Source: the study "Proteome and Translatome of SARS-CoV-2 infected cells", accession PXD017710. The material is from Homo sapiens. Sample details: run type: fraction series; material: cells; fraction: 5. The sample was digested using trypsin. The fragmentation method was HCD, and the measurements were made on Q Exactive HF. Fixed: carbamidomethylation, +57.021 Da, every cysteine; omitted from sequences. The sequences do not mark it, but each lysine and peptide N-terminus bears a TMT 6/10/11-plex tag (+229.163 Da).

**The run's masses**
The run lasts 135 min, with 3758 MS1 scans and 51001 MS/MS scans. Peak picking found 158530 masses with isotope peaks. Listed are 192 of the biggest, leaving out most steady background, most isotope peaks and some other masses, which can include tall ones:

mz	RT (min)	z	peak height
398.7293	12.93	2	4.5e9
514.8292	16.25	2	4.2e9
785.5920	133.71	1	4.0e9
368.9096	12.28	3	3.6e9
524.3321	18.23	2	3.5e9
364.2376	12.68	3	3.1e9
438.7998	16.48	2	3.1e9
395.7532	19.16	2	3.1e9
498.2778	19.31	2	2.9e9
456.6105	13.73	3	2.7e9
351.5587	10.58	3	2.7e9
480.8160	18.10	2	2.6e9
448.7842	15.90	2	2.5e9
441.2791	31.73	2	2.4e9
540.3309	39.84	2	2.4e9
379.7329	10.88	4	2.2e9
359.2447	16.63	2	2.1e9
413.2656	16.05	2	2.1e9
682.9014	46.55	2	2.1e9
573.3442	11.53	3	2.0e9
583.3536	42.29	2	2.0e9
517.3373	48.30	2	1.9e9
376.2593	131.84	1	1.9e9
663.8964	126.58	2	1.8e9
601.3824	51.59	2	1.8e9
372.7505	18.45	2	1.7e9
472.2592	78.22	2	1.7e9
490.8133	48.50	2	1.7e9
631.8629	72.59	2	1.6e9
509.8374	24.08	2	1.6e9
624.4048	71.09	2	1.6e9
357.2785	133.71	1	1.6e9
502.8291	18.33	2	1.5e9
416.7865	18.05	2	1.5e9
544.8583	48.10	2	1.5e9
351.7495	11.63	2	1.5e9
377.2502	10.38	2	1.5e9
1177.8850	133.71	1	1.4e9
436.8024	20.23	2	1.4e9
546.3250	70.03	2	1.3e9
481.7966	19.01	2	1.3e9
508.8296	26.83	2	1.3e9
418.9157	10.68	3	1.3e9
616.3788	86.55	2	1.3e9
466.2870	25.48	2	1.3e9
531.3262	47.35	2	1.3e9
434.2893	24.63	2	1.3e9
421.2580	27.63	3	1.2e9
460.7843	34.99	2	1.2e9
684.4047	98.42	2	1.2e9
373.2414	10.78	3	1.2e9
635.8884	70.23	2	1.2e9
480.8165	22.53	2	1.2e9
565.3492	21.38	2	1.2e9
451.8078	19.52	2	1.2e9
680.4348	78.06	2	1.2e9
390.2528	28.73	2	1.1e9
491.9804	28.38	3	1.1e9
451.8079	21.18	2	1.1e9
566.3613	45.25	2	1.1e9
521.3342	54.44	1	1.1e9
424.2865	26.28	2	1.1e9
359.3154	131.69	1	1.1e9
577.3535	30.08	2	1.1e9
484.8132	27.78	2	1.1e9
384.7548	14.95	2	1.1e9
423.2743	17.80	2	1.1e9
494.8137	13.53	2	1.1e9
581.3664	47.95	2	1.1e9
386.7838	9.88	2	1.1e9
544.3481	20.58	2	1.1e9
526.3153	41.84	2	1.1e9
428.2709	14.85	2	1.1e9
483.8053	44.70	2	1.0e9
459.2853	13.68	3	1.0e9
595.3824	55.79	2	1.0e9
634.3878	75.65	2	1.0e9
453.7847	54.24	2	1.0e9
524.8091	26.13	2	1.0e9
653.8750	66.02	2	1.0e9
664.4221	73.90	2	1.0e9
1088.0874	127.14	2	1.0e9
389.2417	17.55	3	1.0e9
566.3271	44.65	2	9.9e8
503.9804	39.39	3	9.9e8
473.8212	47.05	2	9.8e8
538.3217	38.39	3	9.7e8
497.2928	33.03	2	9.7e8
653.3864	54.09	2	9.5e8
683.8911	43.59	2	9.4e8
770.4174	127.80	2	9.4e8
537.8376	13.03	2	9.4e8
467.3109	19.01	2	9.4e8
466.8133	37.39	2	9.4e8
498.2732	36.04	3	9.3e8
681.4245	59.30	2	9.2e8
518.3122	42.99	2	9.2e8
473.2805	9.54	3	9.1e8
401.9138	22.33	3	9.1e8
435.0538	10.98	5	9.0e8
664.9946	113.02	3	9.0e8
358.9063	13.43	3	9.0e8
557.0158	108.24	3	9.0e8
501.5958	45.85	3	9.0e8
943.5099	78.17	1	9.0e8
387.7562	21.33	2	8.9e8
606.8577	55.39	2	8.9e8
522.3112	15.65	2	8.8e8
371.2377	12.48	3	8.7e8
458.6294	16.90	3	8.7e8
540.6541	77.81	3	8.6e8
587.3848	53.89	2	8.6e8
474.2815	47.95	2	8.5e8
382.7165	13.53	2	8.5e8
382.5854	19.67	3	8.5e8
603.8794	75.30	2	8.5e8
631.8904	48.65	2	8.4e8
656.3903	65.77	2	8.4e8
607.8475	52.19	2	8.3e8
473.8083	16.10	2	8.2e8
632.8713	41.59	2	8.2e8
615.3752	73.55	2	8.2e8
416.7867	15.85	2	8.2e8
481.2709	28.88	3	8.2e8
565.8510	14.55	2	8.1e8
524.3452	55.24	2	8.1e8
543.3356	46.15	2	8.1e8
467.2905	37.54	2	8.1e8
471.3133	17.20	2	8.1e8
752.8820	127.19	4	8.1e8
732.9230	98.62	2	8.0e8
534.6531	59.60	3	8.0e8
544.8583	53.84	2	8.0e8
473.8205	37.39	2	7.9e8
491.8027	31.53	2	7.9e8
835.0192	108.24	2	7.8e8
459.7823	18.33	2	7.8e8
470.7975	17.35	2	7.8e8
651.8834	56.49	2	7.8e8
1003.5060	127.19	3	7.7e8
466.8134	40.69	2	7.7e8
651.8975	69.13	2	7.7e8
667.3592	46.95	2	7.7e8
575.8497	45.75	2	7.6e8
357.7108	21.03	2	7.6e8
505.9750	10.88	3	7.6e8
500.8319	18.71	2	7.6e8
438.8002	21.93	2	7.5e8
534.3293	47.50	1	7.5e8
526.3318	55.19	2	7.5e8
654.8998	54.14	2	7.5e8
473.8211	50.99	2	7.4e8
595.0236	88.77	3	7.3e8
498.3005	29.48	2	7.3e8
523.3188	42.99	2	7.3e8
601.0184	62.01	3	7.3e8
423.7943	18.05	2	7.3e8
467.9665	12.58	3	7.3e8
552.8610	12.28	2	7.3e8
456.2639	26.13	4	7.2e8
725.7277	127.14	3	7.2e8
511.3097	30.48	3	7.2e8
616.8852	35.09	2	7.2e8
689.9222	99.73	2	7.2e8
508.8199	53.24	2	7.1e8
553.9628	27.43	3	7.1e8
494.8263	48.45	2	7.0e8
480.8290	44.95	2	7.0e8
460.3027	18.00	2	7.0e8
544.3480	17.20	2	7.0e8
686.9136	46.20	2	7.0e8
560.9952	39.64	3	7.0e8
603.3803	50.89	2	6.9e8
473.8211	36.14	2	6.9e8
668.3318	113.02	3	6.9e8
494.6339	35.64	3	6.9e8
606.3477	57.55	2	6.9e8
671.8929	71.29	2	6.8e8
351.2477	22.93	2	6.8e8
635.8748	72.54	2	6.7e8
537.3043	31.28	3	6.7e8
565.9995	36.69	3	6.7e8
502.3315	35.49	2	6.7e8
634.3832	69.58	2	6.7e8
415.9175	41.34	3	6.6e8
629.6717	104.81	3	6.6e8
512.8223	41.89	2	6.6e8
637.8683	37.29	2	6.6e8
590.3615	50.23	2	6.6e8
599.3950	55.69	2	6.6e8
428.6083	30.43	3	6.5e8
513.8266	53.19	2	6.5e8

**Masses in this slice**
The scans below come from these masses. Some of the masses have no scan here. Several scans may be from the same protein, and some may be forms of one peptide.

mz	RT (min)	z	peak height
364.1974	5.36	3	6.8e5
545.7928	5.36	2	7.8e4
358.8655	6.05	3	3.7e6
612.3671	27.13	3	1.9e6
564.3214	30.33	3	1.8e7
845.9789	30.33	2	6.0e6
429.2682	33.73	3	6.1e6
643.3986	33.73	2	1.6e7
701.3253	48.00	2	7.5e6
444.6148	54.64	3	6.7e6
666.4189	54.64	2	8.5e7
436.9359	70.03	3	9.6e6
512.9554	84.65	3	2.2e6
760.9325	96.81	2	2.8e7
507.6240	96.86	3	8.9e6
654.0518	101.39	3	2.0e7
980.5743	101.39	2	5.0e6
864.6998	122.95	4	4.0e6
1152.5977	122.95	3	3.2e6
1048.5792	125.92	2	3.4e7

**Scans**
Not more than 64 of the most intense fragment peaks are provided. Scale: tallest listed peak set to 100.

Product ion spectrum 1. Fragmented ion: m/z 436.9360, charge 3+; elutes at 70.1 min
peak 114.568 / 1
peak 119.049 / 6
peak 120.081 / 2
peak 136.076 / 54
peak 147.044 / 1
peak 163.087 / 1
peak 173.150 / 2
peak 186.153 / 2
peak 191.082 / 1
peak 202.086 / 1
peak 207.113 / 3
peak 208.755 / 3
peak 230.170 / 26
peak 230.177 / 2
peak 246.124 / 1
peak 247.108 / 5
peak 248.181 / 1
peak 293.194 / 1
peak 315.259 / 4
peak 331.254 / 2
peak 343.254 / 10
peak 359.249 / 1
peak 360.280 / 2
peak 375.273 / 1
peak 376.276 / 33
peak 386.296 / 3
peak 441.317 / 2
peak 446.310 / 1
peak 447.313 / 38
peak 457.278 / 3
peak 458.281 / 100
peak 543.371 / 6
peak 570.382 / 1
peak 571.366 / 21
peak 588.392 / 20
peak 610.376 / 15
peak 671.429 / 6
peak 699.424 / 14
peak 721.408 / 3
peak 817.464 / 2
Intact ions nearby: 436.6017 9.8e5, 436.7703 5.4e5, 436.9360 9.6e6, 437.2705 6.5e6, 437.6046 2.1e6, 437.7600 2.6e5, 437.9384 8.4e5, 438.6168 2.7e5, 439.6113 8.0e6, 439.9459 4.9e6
Matched peaks:
y1 +K 376.276
y2 +A 447.313
y3 +Y 610.376
b1 +L 343.254
b2 +D 458.281
b3 +L 571.366
b4 +Q 699.424
y1-NH3 359.249
y4-NH3 721.408
a1 315.259
a3 543.371
a4 671.429
immonium Y 136.076
intact tag 230.170
Peptide: LDLQYAK [near certain]
From: Plectin (PLEC, Q15149)

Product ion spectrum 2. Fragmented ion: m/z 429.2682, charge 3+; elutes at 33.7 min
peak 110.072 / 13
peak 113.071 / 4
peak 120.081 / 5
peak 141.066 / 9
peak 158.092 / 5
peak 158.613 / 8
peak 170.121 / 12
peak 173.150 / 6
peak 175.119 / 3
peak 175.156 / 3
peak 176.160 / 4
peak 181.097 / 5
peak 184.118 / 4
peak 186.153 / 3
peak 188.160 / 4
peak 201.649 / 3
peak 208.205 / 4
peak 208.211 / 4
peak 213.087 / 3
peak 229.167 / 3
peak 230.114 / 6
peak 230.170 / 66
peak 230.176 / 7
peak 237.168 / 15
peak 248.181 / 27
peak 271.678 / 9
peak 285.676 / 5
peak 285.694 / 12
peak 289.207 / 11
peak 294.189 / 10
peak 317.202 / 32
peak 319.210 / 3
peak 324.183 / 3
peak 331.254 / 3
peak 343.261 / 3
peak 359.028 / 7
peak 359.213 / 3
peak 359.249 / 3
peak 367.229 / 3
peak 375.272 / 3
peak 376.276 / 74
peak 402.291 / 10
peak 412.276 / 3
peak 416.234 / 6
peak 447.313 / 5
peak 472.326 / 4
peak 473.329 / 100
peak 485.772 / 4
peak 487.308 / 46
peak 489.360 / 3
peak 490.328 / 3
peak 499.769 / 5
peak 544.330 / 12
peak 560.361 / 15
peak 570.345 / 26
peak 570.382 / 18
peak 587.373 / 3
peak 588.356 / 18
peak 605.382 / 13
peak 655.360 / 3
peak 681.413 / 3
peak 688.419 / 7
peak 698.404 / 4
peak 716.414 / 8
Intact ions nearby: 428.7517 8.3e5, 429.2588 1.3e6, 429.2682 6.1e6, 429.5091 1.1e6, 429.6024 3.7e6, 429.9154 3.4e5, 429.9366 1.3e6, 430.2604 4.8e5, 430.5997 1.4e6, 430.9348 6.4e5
Matched peaks:
y1 +K 376.276
y2 +P 473.329
y2^2 237.168
y3 +P 570.382
y3^2 285.694
b1 +S 317.202
b3 +LG 487.308
b4 +T 588.356
b5 +Q 716.414
y1-NH3 359.249
y4-NH3 681.413
b2-H2O 412.276
b4-H2O 570.345
b5-H2O 698.404
a1 289.207
a2 402.291
a4 560.361
a5 688.419
internal TQ 230.114
intact tag 230.170
Peptide: SLGTQPPK [near certain]
From: Nucleolar and coiled-body phosphoprotein 1 (NOLC1, Q14978)

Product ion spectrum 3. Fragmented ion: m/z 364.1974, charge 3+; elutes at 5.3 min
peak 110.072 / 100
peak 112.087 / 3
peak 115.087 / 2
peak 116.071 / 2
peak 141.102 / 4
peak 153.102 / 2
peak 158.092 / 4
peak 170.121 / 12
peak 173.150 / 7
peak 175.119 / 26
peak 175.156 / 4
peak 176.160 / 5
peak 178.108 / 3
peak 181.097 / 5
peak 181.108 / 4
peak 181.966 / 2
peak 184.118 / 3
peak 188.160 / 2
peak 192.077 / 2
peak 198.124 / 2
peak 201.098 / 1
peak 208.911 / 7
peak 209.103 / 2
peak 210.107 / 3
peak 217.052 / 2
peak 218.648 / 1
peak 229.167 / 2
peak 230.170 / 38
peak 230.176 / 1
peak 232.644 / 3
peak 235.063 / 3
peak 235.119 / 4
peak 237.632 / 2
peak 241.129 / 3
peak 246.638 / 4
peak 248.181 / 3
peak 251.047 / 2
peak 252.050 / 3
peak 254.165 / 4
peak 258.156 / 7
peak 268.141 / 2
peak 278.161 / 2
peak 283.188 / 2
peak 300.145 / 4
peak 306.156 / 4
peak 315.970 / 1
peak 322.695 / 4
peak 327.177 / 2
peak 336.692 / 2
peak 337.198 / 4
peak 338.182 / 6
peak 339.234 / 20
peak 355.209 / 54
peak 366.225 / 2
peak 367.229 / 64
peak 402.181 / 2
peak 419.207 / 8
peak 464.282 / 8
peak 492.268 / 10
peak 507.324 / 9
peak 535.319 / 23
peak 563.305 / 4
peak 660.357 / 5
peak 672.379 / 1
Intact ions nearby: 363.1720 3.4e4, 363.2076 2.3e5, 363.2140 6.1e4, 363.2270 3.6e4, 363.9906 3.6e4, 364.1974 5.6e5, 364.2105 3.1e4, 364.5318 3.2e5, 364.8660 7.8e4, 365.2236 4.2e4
Matched peaks:
y1 +R 175.119
y3 +PM(ox) 419.207
y3^2 210.107
b1 +H 367.229
b1^2 184.118
b2 +P 464.282
b2^2 232.644
b3 +A 535.319
b4 +H 672.379
b4^2 336.692
y1-NH3 158.092
y2-CH4SO 258.156
y3-CH4SO 355.209
y3-NH3 402.181
y3-CH4SO^2 178.108
y4-CH4SO 492.268
y5-CH4SO 563.305
y6-CH4SO 660.357
a1 339.234
a3 507.324
internal AH-CO 181.108
internal AH 209.103
internal HP 235.119
internal PAH 306.156
immonium H 110.072
immonium R-NH3 112.087
intact tag 230.170
Peptide: HPAHPM(ox)R [very likely]
From: Plectin (PLEC, Q15149)

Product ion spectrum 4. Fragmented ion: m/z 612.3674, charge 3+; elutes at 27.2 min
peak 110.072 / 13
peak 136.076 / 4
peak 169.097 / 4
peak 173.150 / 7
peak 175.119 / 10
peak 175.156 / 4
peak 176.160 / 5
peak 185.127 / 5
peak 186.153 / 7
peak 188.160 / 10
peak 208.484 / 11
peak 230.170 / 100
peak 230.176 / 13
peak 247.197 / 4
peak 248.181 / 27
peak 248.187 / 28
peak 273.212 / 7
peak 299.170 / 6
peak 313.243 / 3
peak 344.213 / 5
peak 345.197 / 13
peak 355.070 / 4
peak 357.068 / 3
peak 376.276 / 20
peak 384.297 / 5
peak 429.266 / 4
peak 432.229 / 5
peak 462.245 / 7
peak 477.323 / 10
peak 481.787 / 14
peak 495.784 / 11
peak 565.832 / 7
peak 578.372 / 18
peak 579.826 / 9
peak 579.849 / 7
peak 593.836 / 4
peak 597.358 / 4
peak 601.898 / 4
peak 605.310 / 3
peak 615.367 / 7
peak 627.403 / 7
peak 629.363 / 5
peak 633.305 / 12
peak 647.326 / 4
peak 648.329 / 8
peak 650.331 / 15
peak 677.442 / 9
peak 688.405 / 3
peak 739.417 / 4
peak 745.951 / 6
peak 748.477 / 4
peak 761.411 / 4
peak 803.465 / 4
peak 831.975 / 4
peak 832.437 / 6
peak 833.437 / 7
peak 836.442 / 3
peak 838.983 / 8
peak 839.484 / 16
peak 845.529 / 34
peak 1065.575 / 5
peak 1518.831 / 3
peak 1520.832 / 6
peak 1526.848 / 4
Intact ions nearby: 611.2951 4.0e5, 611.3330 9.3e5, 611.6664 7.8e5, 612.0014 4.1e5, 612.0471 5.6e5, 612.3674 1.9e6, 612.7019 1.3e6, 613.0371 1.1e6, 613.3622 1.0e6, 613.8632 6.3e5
Matched peaks:
y1 +K 376.276
y2 +T 477.323
y3 +T 578.372
y4 +V 677.442
y5 +A 748.477
y6 +P 845.529
y7^2 +K 601.898
y10^2 +SSN 745.951
b1 +N(deam) 345.197
b2 +S 432.229
b4 +SN 633.305
b5^2 +K 495.784
b7^2 +PA 579.826
b8^2 +V 629.363
a4 605.310
intact tag 230.170
Peptide: N(deam)SSNKPAVTTK [near certain]
From: Nucleolar and coiled-body phosphoprotein 1 (NOLC1, Q14978)

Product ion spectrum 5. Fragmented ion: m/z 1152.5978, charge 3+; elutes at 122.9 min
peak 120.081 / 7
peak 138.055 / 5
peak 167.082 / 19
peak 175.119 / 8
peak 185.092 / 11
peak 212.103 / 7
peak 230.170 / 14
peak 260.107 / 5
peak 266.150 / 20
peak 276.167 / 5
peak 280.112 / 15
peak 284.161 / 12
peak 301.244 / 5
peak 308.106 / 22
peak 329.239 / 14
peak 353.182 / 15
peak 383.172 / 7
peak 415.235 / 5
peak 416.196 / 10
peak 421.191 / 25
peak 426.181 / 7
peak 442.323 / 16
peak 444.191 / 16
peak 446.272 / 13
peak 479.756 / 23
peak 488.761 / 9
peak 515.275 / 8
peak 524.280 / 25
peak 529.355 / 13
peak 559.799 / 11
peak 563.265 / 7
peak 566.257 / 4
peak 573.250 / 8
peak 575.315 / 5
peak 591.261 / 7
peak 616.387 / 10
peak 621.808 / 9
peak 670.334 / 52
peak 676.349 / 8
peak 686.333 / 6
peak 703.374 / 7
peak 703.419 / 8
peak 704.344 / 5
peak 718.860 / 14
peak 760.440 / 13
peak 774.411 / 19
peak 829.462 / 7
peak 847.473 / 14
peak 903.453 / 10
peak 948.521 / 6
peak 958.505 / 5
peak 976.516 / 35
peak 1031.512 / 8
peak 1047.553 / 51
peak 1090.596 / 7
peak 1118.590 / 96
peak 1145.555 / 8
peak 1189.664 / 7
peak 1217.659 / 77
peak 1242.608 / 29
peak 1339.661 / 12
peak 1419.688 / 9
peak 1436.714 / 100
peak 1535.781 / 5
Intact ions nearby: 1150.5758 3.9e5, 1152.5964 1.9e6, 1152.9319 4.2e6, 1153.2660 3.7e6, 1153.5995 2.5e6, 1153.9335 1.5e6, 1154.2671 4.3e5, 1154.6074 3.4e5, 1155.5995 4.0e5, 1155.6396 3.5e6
Matched peaks:
y1 +R 175.119
y2 +T 276.167
y4 +AV 446.272
y5 +E 575.315
y6 +Q 703.374
y7 +A 774.411
y8 +E 903.453
y9 +Q 1031.512
y10 +N 1145.555
y11 +P 1242.608
y11^2 621.808
y12 +P 1339.661
y12^2 670.334
y13 +P 1436.714
y13^2 718.860
y14 +V 1535.781
b1 +V 329.239
b2 +L 442.323
b3 +S 529.355
b4 +S 616.387
b5 +S 703.419
b6 +G 760.440
b7 +S 847.473
b8 +E 976.516
b9 +A 1047.553
b10 +A 1118.590
b11 +V 1217.659
y13-NH3 1419.688
b7-H2O 829.462
b8-H2O 958.505
a1 301.244
a8 948.521
a10 1090.596
a11 1189.664
internal PS-H2O 167.082
internal PS 185.092
internal PN 212.103
internal VC 260.107
internal VPS-H2O 266.150
internal CF-CO 280.112
internal VPS 284.161
internal CF 308.106
internal CFL 421.191
internal PSVC 444.191
internal PPNQE 566.257
internal PSVCF 591.261
internal PSVCFL 704.344
immonium F 120.081
intact tag 230.170
Peptide: VLSSSGSEAAVPSVCFLVPPPNQEAQEAVTR [near certain]
From: Plectin (PLEC, Q15149)

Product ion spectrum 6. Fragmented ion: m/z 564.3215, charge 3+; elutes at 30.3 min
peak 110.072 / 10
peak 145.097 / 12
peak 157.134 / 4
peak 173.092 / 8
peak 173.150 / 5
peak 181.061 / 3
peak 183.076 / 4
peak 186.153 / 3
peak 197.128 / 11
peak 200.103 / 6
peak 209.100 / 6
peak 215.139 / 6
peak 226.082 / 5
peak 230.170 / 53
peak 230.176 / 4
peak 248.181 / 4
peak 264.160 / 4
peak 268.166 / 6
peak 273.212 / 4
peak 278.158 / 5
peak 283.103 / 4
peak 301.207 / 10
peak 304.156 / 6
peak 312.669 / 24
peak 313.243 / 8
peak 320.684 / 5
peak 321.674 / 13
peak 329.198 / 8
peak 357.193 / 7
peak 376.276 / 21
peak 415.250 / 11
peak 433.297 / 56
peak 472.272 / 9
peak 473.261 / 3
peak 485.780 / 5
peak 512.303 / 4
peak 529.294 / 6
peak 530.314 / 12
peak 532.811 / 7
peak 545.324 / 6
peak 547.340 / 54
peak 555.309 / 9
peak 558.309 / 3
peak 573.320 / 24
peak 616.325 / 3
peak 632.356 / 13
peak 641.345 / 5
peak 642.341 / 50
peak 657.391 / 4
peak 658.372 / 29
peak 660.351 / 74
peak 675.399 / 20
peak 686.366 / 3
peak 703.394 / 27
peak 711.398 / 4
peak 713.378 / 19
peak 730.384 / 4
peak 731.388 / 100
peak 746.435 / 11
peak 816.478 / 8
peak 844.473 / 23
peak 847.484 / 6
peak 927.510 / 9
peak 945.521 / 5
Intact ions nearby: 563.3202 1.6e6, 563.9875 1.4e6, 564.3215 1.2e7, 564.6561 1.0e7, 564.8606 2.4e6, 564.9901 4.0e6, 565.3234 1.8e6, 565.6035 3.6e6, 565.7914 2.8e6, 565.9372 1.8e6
Matched peaks:
y1 +K 376.276
y2 +G 433.297
y3 +N 547.340
y4 +Q 675.399
y5 +A 746.435
y6 +T 847.484
b1 +A 301.207
b2 +N 415.250
b3 +G 472.272
b4 +T 573.320
b5 +S 660.351
b6 +A 731.388
b7 +L 844.473
b8 +T 945.521
y3-NH3 530.314
y4-H2O 657.391
y4-NH3 658.372
b4-H2O 555.309
b5-H2O 642.341
b6-H2O 713.378
b8-H2O 927.510
a1 273.212
a4 545.324
a5 632.356
a6 703.394
a7 816.478
internal TA-CO 145.097
internal TA 173.092
internal LT-H2O 197.128
internal AQ 200.103
internal LT 215.139
intact tag 230.170
Peptide: ANGTSALTAQNGK [near certain]
From: Nucleolar and coiled-body phosphoprotein 1 (NOLC1, Q14978)

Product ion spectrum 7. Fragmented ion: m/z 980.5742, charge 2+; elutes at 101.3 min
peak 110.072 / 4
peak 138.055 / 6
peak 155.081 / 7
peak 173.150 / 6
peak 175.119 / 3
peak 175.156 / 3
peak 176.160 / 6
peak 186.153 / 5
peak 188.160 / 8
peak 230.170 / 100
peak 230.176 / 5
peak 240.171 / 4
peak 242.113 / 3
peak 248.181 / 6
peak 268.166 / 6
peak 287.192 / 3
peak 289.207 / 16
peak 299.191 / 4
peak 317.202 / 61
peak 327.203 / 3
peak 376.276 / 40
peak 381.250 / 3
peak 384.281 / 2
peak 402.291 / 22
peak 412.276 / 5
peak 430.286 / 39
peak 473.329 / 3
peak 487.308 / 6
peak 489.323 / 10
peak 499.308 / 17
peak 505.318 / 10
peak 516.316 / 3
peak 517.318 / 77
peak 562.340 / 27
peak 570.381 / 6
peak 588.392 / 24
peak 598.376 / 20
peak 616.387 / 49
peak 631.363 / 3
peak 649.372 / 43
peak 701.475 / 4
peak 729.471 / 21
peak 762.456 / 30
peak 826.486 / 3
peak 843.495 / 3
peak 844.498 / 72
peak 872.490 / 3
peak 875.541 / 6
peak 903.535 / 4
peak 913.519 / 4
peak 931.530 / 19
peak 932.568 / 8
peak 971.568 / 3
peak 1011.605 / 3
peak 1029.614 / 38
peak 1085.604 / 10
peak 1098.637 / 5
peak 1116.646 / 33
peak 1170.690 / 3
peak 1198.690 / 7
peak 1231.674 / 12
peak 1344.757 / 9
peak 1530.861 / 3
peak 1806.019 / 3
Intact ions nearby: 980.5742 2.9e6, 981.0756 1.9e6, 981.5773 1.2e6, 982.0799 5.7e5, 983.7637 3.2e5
Matched peaks:
y1 +K 376.276
y2 +E 505.318
y3 +G 562.340
y4 +S 649.372
y5 +L 762.456
y6 +I 875.541
y7 +G 932.568
y8 +P 1029.614
y9 +S 1116.646
y10 +D 1231.674
y11 +I 1344.757
y13 +SV 1530.861
b1 +S 317.202
b2 +I 430.286
b3 +S 517.318
b4 +V 616.387
b5 +I 729.471
b6 +D 844.498
b7 +S 931.530
b9 +PG 1085.604
b10 +I 1198.690
y2-H2O 487.308
y4-H2O 631.363
y8-H2O 1011.605
y9-H2O 1098.637
b2-H2O 412.276
b3-H2O 499.308
b4-H2O 598.376
b6-H2O 826.486
b7-H2O 913.519
a1 289.207
a2 402.291
a3 489.323
a4 588.392
a5 701.475
a7 903.535
a10 1170.690
precursor-H2O^2 971.568
internal PG 155.081
internal SPG 242.113
internal PGI 268.166
internal PGIL 381.250
intact tag 230.170
Peptide: SISVIDSPGILSGEK [near certain]
From: EH domain-containing protein 4 (EHD4, Q9H223)

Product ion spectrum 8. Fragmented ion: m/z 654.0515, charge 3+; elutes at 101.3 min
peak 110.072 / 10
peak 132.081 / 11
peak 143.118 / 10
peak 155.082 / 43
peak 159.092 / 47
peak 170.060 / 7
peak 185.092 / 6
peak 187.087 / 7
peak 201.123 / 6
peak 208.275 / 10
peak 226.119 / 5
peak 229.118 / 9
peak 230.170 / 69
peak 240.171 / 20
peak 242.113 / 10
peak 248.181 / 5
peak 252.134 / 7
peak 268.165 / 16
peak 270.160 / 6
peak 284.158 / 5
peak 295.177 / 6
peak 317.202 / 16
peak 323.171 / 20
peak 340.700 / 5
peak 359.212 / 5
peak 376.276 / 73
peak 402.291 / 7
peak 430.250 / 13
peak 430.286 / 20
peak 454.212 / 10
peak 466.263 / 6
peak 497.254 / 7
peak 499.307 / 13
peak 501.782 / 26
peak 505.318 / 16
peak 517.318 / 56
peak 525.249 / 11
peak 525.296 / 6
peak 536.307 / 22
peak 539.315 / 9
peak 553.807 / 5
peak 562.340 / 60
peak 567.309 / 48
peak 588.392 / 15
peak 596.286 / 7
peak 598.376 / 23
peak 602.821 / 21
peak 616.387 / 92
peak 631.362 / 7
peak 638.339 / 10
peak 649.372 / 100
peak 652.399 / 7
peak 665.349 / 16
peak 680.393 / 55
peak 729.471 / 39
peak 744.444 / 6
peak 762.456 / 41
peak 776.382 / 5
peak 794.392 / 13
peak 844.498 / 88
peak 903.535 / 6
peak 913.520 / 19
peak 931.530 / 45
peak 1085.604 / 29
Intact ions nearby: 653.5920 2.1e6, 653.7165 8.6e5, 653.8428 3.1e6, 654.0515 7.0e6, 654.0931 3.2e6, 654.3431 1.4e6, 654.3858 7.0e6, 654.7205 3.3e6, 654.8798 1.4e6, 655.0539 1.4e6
The same neutral mass as scan 7, at another charge and at about the same time. Recurring here: that scan's b6, b7, b9, y1, y2, y3, y4 and y5.
Matched peaks:
y1 +K 376.276
y2 +E 505.318
y3 +G 562.340
y4 +S 649.372
y5 +L 762.456
b1 +S 317.202
b2 +I 430.286
b3 +S 517.318
b4 +V 616.387
b5 +I 729.471
b6 +D 844.498
b7 +S 931.530
b9 +PG 1085.604
y4-H2O 631.362
y5-H2O 744.444
b3-H2O 499.307
b4-H2O 598.376
b7-H2O 913.520
a2 402.291
a4 588.392
a7 903.535
internal PG 155.082
internal SP 185.092
internal IS 201.123
internal ID 229.118
internal SPG 242.113
internal PGI 268.165
intact tag 230.170
Peptide: SISVIDSPGILSGEK [near certain]
From: EH domain-containing protein 4 (EHD4, Q9H223)
Likely also present: EAHLPPGAMAAVGLSWEECK, 4+, precursor 653.59. Ions: b2 430.250, y2 536.307, b3 567.309, y3 665.349, b4 680.393, y4 794.392

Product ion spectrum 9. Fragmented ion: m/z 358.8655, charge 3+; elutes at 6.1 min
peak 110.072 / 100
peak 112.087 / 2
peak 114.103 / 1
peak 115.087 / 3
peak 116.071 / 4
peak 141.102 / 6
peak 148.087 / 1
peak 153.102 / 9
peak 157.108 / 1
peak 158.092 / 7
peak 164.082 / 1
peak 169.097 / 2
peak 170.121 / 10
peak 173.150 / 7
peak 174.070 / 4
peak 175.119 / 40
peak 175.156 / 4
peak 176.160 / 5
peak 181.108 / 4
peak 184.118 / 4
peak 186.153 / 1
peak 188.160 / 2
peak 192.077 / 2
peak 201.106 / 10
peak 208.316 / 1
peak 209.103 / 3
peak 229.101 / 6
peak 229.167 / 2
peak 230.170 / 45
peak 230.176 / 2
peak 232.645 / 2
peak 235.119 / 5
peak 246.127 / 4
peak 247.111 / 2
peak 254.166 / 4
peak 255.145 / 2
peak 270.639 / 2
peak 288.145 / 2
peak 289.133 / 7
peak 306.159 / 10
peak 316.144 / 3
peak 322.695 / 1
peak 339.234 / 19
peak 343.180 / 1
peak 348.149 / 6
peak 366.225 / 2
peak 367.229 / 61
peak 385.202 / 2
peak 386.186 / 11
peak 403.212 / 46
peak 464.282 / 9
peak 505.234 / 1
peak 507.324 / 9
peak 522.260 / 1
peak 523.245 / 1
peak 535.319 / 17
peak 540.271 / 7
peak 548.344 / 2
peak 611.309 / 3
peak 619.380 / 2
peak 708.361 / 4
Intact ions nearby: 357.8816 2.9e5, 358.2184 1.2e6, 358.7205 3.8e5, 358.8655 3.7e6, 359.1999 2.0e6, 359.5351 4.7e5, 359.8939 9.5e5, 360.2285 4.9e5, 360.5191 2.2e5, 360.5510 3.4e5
Against scan 3, the neutral mass is about 16.00 Da lighter. Recurring here: that scan's b1, b1^2, b2, b2^2, b3 and y1. Shifted by that mass: scan 3's y3 to 403.212.
Matched peaks:
y1 +R 175.119
y2 +M 306.159
y3 +P 403.212
y4 +H 540.271
y4^2 270.639
y5 +A 611.309
y6 +P 708.361
b1 +H 367.229
b1^2 184.118
b2 +P 464.282
b2^2 232.645
b3 +A 535.319
y1-H2O 157.108
y1-NH3 158.092
y2-NH3 289.133
y3-H2O 385.202
y3-NH3 386.186
y4-H2O 522.260
y4-NH3 523.245
a1 339.234
a3 507.324
internal PA-CO 141.102
internal PA 169.097
internal AH-CO 181.108
internal PM-CO 201.106
internal AH 209.103
internal PM 229.101
internal HP 235.119
immonium H 110.072
immonium R-NH3 112.087
intact tag 230.170
Peptide: HPAHPMR [near certain]
From: Plectin (PLEC, Q15149)

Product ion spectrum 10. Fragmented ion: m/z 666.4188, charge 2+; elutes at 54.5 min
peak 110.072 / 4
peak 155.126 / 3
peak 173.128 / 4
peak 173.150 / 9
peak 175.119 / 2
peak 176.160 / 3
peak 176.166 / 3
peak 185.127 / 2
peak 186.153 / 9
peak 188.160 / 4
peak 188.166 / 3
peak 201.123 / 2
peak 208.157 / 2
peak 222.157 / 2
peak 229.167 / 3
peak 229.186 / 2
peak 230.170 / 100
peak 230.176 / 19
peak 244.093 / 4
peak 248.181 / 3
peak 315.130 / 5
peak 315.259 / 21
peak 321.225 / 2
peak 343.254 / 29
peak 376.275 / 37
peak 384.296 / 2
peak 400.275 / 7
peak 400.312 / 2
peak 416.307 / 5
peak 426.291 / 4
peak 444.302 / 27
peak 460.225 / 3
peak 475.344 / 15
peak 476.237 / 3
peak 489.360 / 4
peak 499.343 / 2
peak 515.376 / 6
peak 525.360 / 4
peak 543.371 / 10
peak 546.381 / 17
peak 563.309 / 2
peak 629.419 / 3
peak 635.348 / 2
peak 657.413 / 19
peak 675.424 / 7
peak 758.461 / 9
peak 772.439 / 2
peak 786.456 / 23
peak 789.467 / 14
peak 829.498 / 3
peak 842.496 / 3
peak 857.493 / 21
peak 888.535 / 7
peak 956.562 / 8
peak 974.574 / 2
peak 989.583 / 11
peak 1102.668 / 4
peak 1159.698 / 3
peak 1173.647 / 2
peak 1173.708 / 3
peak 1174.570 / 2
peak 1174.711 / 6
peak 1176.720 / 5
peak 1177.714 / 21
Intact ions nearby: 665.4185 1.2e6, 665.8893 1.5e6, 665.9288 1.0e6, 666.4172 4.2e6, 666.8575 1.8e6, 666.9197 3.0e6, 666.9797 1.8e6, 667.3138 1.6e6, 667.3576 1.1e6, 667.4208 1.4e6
Matched peaks:
y1 +K 376.275
y2 +V 475.344
y3 +A 546.381
y4 +E 675.424
y5 +N 789.467
y6 +V 888.535
y7 +T 989.583
b1 +L 343.254
b2 +T 444.302
b3 +V 543.371
b4 +N 657.413
b5 +E 786.456
b6 +A 857.493
b7 +V 956.562
y5-NH3 772.439
b2-H2O 426.291
b3-H2O 525.360
a1 315.259
a2 416.307
a3 515.376
a4 629.419
a5 758.461
a6 829.498
internal TV-CO 173.128
internal TV 201.123
internal NE 244.093
internal NEA 315.130
intact tag 230.170
Peptide: LTVNEAVK [near certain]
From: Plectin (PLEC, Q15149)

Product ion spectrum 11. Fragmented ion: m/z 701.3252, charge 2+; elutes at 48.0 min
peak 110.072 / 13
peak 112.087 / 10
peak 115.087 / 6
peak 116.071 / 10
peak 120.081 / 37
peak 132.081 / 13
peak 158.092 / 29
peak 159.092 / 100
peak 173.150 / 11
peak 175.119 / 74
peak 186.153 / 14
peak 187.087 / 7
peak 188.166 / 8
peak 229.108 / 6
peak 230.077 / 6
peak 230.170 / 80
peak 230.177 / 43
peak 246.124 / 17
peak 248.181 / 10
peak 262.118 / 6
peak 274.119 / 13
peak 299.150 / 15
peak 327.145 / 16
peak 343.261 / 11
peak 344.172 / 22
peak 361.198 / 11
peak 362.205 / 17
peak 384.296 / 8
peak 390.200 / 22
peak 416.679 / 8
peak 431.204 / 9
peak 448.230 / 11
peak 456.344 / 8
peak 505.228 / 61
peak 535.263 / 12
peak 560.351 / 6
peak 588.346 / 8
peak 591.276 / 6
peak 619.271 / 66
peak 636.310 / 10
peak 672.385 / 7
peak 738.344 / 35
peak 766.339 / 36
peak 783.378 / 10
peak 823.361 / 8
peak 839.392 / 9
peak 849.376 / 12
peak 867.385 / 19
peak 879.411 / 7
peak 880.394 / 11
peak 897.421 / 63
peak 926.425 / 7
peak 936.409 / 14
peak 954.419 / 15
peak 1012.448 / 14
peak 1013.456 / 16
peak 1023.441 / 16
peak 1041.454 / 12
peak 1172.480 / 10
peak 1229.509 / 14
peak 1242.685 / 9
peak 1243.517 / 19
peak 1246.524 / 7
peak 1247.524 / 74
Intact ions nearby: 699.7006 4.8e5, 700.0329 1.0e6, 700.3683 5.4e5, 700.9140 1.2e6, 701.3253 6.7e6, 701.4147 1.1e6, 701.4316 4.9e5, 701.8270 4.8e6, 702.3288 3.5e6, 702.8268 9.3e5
Matched peaks:
y1 +R 175.119
y2 +W 361.198
y3 +S 448.230
y4 +S 535.263
y5 +T 636.310
y6 +F 783.378
y7 +N 897.421
y8 +D 1012.448
b1 +C 390.200
b2 +D 505.228
b3 +N 619.271
b4 +F 766.339
b5 +T 867.385
b6 +S 954.419
b7 +S 1041.454
y1-NH3 158.092
y2-NH3 344.172
y3-NH3 431.204
y7-H2O 879.411
y7-NH3 880.394
b5-H2O 849.376
b6-H2O 936.409
b7-H2O 1023.441
a1 362.205
a3 591.276
a4 738.344
a5 839.392
a6 926.425
a7 1013.456
internal DN 230.077
internal SW-CO 246.124
internal NF 262.118
internal SW 274.119
immonium R-NH3 112.087
immonium F 120.081
immonium W 159.092
intact tag 230.170
Peptide: CDNFTSSWR [near certain]
From: Plectin (PLEC, Q15149)

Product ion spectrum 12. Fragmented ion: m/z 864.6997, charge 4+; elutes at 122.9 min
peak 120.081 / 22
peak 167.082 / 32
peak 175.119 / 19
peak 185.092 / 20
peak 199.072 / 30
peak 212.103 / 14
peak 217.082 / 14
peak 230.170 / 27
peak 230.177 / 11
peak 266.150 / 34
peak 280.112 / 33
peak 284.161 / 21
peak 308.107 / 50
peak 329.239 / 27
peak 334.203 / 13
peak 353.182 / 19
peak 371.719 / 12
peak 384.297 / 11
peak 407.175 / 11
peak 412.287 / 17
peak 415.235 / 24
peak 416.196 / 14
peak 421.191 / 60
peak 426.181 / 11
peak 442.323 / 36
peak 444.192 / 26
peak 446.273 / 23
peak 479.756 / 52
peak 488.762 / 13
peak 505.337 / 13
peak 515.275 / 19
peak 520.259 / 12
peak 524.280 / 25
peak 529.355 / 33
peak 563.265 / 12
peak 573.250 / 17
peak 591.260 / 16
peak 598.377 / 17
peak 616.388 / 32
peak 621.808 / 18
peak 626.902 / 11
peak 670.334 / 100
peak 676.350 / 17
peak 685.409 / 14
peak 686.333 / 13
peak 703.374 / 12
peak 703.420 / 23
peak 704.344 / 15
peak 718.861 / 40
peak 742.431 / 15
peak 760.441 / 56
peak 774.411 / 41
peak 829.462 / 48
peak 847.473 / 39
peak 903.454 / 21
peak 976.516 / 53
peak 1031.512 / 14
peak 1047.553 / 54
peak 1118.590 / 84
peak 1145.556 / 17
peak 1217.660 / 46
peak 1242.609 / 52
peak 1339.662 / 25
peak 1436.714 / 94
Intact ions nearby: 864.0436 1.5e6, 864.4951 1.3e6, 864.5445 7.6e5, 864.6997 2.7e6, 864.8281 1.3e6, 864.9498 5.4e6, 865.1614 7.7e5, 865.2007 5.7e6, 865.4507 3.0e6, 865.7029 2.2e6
Same neutral mass as scan 5, in a different charge state and at about the same time. Shared peaks include scan 5's y9, y10, y11, y11^2, y12, y12^2, y13 and y13^2.
Matched peaks:
y1 +R 175.119
y4 +AVT 446.273
y6 +QE 703.374
y7 +A 774.411
y8 +E 903.454
y9 +Q 1031.512
y10 +N 1145.556
y11 +P 1242.609
y11^2 621.808
y12 +P 1339.662
y12^2 670.334
y13 +P 1436.714
y13^2 718.861
b1 +V 329.239
b2 +L 442.323
b3 +S 529.355
b4 +S 616.388
b5 +S 703.420
b6 +G 760.441
b7 +S 847.473
b8 +E 976.516
b9 +A 1047.553
b10 +A 1118.590
b11 +V 1217.660
b4-H2O 598.377
b5-H2O 685.409
b6-H2O 742.431
b7-H2O 829.462
internal PS-H2O 167.082
internal PS 185.092
internal SE-H2O 199.072
internal PN 212.103
internal SE 217.082
internal VPS-H2O 266.150
internal CF-CO 280.112
internal VPS 284.161
internal CF 308.107
internal VCF 407.175
internal CFL 421.191
internal PSVC 444.192
internal VCFL 520.259
internal PSVCF 591.260
internal PSVCFL 704.344
immonium F 120.081
intact tag 230.170
Peptide: VLSSSGSEAAVPSVCFLVPPPNQEAQEAVTR [near certain]
From: Plectin (PLEC, Q15149)

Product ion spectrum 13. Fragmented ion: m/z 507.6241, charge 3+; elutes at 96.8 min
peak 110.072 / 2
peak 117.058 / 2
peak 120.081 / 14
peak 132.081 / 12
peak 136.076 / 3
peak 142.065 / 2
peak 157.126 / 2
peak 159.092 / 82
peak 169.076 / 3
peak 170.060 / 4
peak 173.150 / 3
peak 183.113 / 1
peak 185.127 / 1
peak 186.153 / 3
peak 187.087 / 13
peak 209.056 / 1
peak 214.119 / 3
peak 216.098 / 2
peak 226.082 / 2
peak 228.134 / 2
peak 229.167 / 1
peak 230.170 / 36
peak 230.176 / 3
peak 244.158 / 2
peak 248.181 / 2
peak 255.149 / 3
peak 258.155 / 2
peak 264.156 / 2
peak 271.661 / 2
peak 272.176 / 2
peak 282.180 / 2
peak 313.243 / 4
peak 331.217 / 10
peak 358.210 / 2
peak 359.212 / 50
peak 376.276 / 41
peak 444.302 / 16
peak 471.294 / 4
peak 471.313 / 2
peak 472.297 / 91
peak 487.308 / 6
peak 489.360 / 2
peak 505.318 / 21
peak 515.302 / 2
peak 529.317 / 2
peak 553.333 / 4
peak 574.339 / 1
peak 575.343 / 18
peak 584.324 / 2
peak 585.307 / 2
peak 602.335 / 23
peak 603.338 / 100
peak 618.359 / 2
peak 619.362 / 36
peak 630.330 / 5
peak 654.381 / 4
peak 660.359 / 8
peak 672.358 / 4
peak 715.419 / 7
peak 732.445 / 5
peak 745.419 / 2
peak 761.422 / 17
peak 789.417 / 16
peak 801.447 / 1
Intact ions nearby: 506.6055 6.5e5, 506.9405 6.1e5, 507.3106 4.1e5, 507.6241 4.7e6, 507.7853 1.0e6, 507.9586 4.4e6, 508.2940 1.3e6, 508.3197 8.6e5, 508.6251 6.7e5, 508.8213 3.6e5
Matched peaks:
y1 +K 376.276
y2 +E 505.318
y3 +N 619.362
y4 +L 732.445
b1 +E 359.212
b2 +L 472.297
b3 +M 603.338
b4 +W 789.417
y2-H2O 487.308
y2-H2O^2 244.158
y3-NH3 602.335
y4-NH3 715.419
y4-NH3^2 358.210
a1 331.217
a2 444.302
a3 575.343
a4 761.422
internal LN 228.134
immonium W 159.092
intact tag 230.170
Peptide: ELMWLNEK [near certain]
From: Plectin (PLEC, Q15149)

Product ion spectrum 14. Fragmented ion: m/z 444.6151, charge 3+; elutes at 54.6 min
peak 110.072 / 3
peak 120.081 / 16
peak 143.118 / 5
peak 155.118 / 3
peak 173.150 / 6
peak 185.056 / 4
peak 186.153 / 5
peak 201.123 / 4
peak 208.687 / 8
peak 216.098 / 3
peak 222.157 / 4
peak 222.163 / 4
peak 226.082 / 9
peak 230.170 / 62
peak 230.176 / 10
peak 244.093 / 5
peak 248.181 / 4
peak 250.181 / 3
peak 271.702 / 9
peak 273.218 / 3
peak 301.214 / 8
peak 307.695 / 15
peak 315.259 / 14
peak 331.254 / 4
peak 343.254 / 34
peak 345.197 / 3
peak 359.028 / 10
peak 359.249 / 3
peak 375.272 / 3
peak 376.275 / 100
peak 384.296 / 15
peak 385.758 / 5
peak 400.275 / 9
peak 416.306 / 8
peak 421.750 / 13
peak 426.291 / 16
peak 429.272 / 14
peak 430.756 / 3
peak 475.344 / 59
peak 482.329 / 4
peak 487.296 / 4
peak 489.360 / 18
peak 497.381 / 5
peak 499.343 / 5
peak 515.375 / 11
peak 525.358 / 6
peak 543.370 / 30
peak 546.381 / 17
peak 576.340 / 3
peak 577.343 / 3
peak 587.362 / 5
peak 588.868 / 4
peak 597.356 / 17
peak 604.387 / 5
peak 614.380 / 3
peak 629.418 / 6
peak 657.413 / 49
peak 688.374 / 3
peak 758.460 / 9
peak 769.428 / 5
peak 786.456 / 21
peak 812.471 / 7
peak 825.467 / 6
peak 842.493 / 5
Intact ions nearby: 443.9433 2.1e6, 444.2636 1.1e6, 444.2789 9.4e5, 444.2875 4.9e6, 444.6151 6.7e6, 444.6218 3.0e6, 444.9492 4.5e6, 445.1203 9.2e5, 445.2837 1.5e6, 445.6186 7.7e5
The same neutral mass as scan 10, in a different charge state and at about the same time. Recurring here: scan 10's b1, b3, b4, b5, y1, y2 and y3.
Matched peaks:
y1 +K 376.275
y2 +V 475.344
y3 +A 546.381
b1 +L 343.254
b3 +TV 543.370
b4 +N 657.413
b5 +E 786.456
y1-NH3 359.249
b2-H2O 426.291
b3-H2O 525.358
b5-NH3 769.428
a1 315.259
a2 416.306
a3 515.375
a4 629.418
a5 758.460
internal TV 201.123
internal NE-CO 216.098
internal NE-H2O 226.082
internal NE 244.093
intact tag 230.170
Peptide: LTVNEAVK [near certain]
From: Plectin (PLEC, Q15149)

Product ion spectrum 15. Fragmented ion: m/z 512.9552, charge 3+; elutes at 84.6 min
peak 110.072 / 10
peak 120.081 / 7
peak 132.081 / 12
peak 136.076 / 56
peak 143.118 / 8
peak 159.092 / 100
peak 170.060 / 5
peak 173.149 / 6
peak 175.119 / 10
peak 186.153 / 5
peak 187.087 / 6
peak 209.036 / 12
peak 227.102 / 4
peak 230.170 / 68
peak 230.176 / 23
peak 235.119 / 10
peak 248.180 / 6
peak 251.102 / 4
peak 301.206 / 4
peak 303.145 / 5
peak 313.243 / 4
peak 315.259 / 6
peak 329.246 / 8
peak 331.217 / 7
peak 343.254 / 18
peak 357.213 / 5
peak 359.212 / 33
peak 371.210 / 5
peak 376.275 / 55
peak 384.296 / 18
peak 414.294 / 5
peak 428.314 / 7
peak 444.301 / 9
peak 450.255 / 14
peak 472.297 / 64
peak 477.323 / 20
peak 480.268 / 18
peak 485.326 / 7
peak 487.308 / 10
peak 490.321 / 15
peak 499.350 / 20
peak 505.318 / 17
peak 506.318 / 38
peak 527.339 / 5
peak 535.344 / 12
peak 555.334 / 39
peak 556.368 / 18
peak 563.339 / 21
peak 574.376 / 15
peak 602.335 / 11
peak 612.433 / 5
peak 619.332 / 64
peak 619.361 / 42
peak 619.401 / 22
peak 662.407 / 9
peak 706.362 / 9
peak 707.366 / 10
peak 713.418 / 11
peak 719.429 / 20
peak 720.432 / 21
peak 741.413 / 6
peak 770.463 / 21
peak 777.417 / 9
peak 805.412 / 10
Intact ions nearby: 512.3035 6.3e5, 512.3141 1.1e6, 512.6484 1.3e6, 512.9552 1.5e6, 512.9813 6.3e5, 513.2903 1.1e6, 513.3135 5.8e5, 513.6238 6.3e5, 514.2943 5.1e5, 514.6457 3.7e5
Compared with scan 13, this peptide measures about 15.99 Da heavier. Recurring here: scan 13's b1, b2, y1, y2 and y3. Shifted by that mass: scan 13's b3 to 619.332, b4 to 805.412.
Matched peaks:
y1 +K 376.275
y2 +E 505.318
y3 +N 619.361
b1 +E 359.212
b2 +L 472.297
b3 +M(ox) 619.332
b4 +W 805.412
y2-H2O 487.308
y3-NH3 602.335
b3-CH4SO 555.334
b4-CH4SO 741.413
a1 331.217
a2 444.301
a4 777.417
immonium W 159.092
intact tag 230.170
Peptide: ELM(ox)WLNEK [near certain]
From: Plectin (PLEC, Q15149)
Likely also present: YGLVGLEPTK, 3+, precursor 512.31. Ions: b2 450.255, y2 477.323, b3 563.339, y3 574.376, b4 662.407, b5 719.429

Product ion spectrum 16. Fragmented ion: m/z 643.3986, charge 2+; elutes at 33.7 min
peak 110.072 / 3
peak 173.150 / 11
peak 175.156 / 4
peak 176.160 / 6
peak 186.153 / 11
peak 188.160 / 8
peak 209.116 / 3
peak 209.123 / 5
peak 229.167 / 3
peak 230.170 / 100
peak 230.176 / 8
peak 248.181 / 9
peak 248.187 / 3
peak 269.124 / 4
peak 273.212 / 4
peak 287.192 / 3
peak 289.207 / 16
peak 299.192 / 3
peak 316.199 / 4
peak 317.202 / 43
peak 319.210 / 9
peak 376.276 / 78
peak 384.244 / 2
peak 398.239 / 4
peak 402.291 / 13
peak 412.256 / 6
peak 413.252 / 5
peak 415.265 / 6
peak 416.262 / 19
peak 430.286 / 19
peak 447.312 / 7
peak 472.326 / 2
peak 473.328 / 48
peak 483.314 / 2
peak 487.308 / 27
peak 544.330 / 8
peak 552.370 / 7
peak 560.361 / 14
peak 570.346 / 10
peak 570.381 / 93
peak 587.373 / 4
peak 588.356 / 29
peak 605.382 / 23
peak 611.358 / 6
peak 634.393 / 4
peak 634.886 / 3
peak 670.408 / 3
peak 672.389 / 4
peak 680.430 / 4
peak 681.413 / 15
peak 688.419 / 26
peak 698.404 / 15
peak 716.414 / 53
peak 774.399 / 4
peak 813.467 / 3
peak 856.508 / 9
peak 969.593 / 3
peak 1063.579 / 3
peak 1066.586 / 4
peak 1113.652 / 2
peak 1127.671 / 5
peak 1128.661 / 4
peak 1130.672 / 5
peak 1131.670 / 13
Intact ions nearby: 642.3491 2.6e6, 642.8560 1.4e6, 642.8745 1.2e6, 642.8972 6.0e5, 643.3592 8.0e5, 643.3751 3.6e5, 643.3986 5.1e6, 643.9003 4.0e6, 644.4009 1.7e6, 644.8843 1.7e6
Same neutral mass as scan 2, in a different charge state and at about the same time. The peaks in common include that scan's b1, b3, b4, b5, y1, y2 and y3.
Matched peaks:
y1 +K 376.276
y2 +P 473.328
y3 +P 570.381
y6 +GTQ 856.508
y7 +L 969.593
b1 +S 317.202
b2 +L 430.286
b3 +G 487.308
b4 +T 588.356
b5 +Q 716.414
b6 +P 813.467
y3-H2O 552.370
y4-H2O 680.430
y4-NH3 681.413
b4-H2O 570.346
b5-H2O 698.404
a1 289.207
a2 402.291
a4 560.361
a5 688.419
precursor-H2O^2 634.393
precursor-NH3^2 634.886
intact tag 230.170
Peptide: SLGTQPPK [near certain]
From: Nucleolar and coiled-body phosphoprotein 1 (NOLC1, Q14978)

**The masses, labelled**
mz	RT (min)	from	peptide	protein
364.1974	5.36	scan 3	HPAHPM(ox)R	PLEC
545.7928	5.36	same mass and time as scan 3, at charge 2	HPAHPM(ox)R	PLEC
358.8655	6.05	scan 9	HPAHPMR	PLEC
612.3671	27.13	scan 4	N(deam)SSNKPAVTTK	NOLC1
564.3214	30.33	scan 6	ANGTSALTAQNGK	NOLC1
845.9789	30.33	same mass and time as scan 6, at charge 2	ANGTSALTAQNGK	NOLC1
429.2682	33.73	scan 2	SLGTQPPK	NOLC1
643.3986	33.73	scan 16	SLGTQPPK	NOLC1
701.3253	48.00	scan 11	CDNFTSSWR	PLEC
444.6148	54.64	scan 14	LTVNEAVK	PLEC
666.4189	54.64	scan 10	LTVNEAVK	PLEC
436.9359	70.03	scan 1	LDLQYAK	PLEC
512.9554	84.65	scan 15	ELM(ox)WLNEK	PLEC
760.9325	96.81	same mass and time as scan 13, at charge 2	ELMWLNEK	PLEC
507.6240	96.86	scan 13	ELMWLNEK	PLEC
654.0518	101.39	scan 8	SISVIDSPGILSGEK	EHD4
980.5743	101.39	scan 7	SISVIDSPGILSGEK	EHD4
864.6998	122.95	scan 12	VLSSSGSEAAVPSVCFLVPPPNQEAQEAVTR	PLEC
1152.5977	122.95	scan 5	VLSSSGSEAAVPSVCFLVPPPNQEAQEAVTR	PLEC
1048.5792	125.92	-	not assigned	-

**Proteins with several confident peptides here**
- Scans 1, 3, 5, 9, 10, 11, 12, 13, 14 and 15: 6 peptides of Plectin (PLEC, Q15149). These scans cover residues 317-325, 734-740, 765-772, 935-941, 978-1008 and 2885-2892 of its 4684 residues.
- Scans 2, 4, 6 and 16: 3 peptides of Nucleolar and coiled-body phosphoprotein 1 (NOLC1, Q14978). These scans cover residues 303-310, 386-396 and 546-558 of its 699 residues.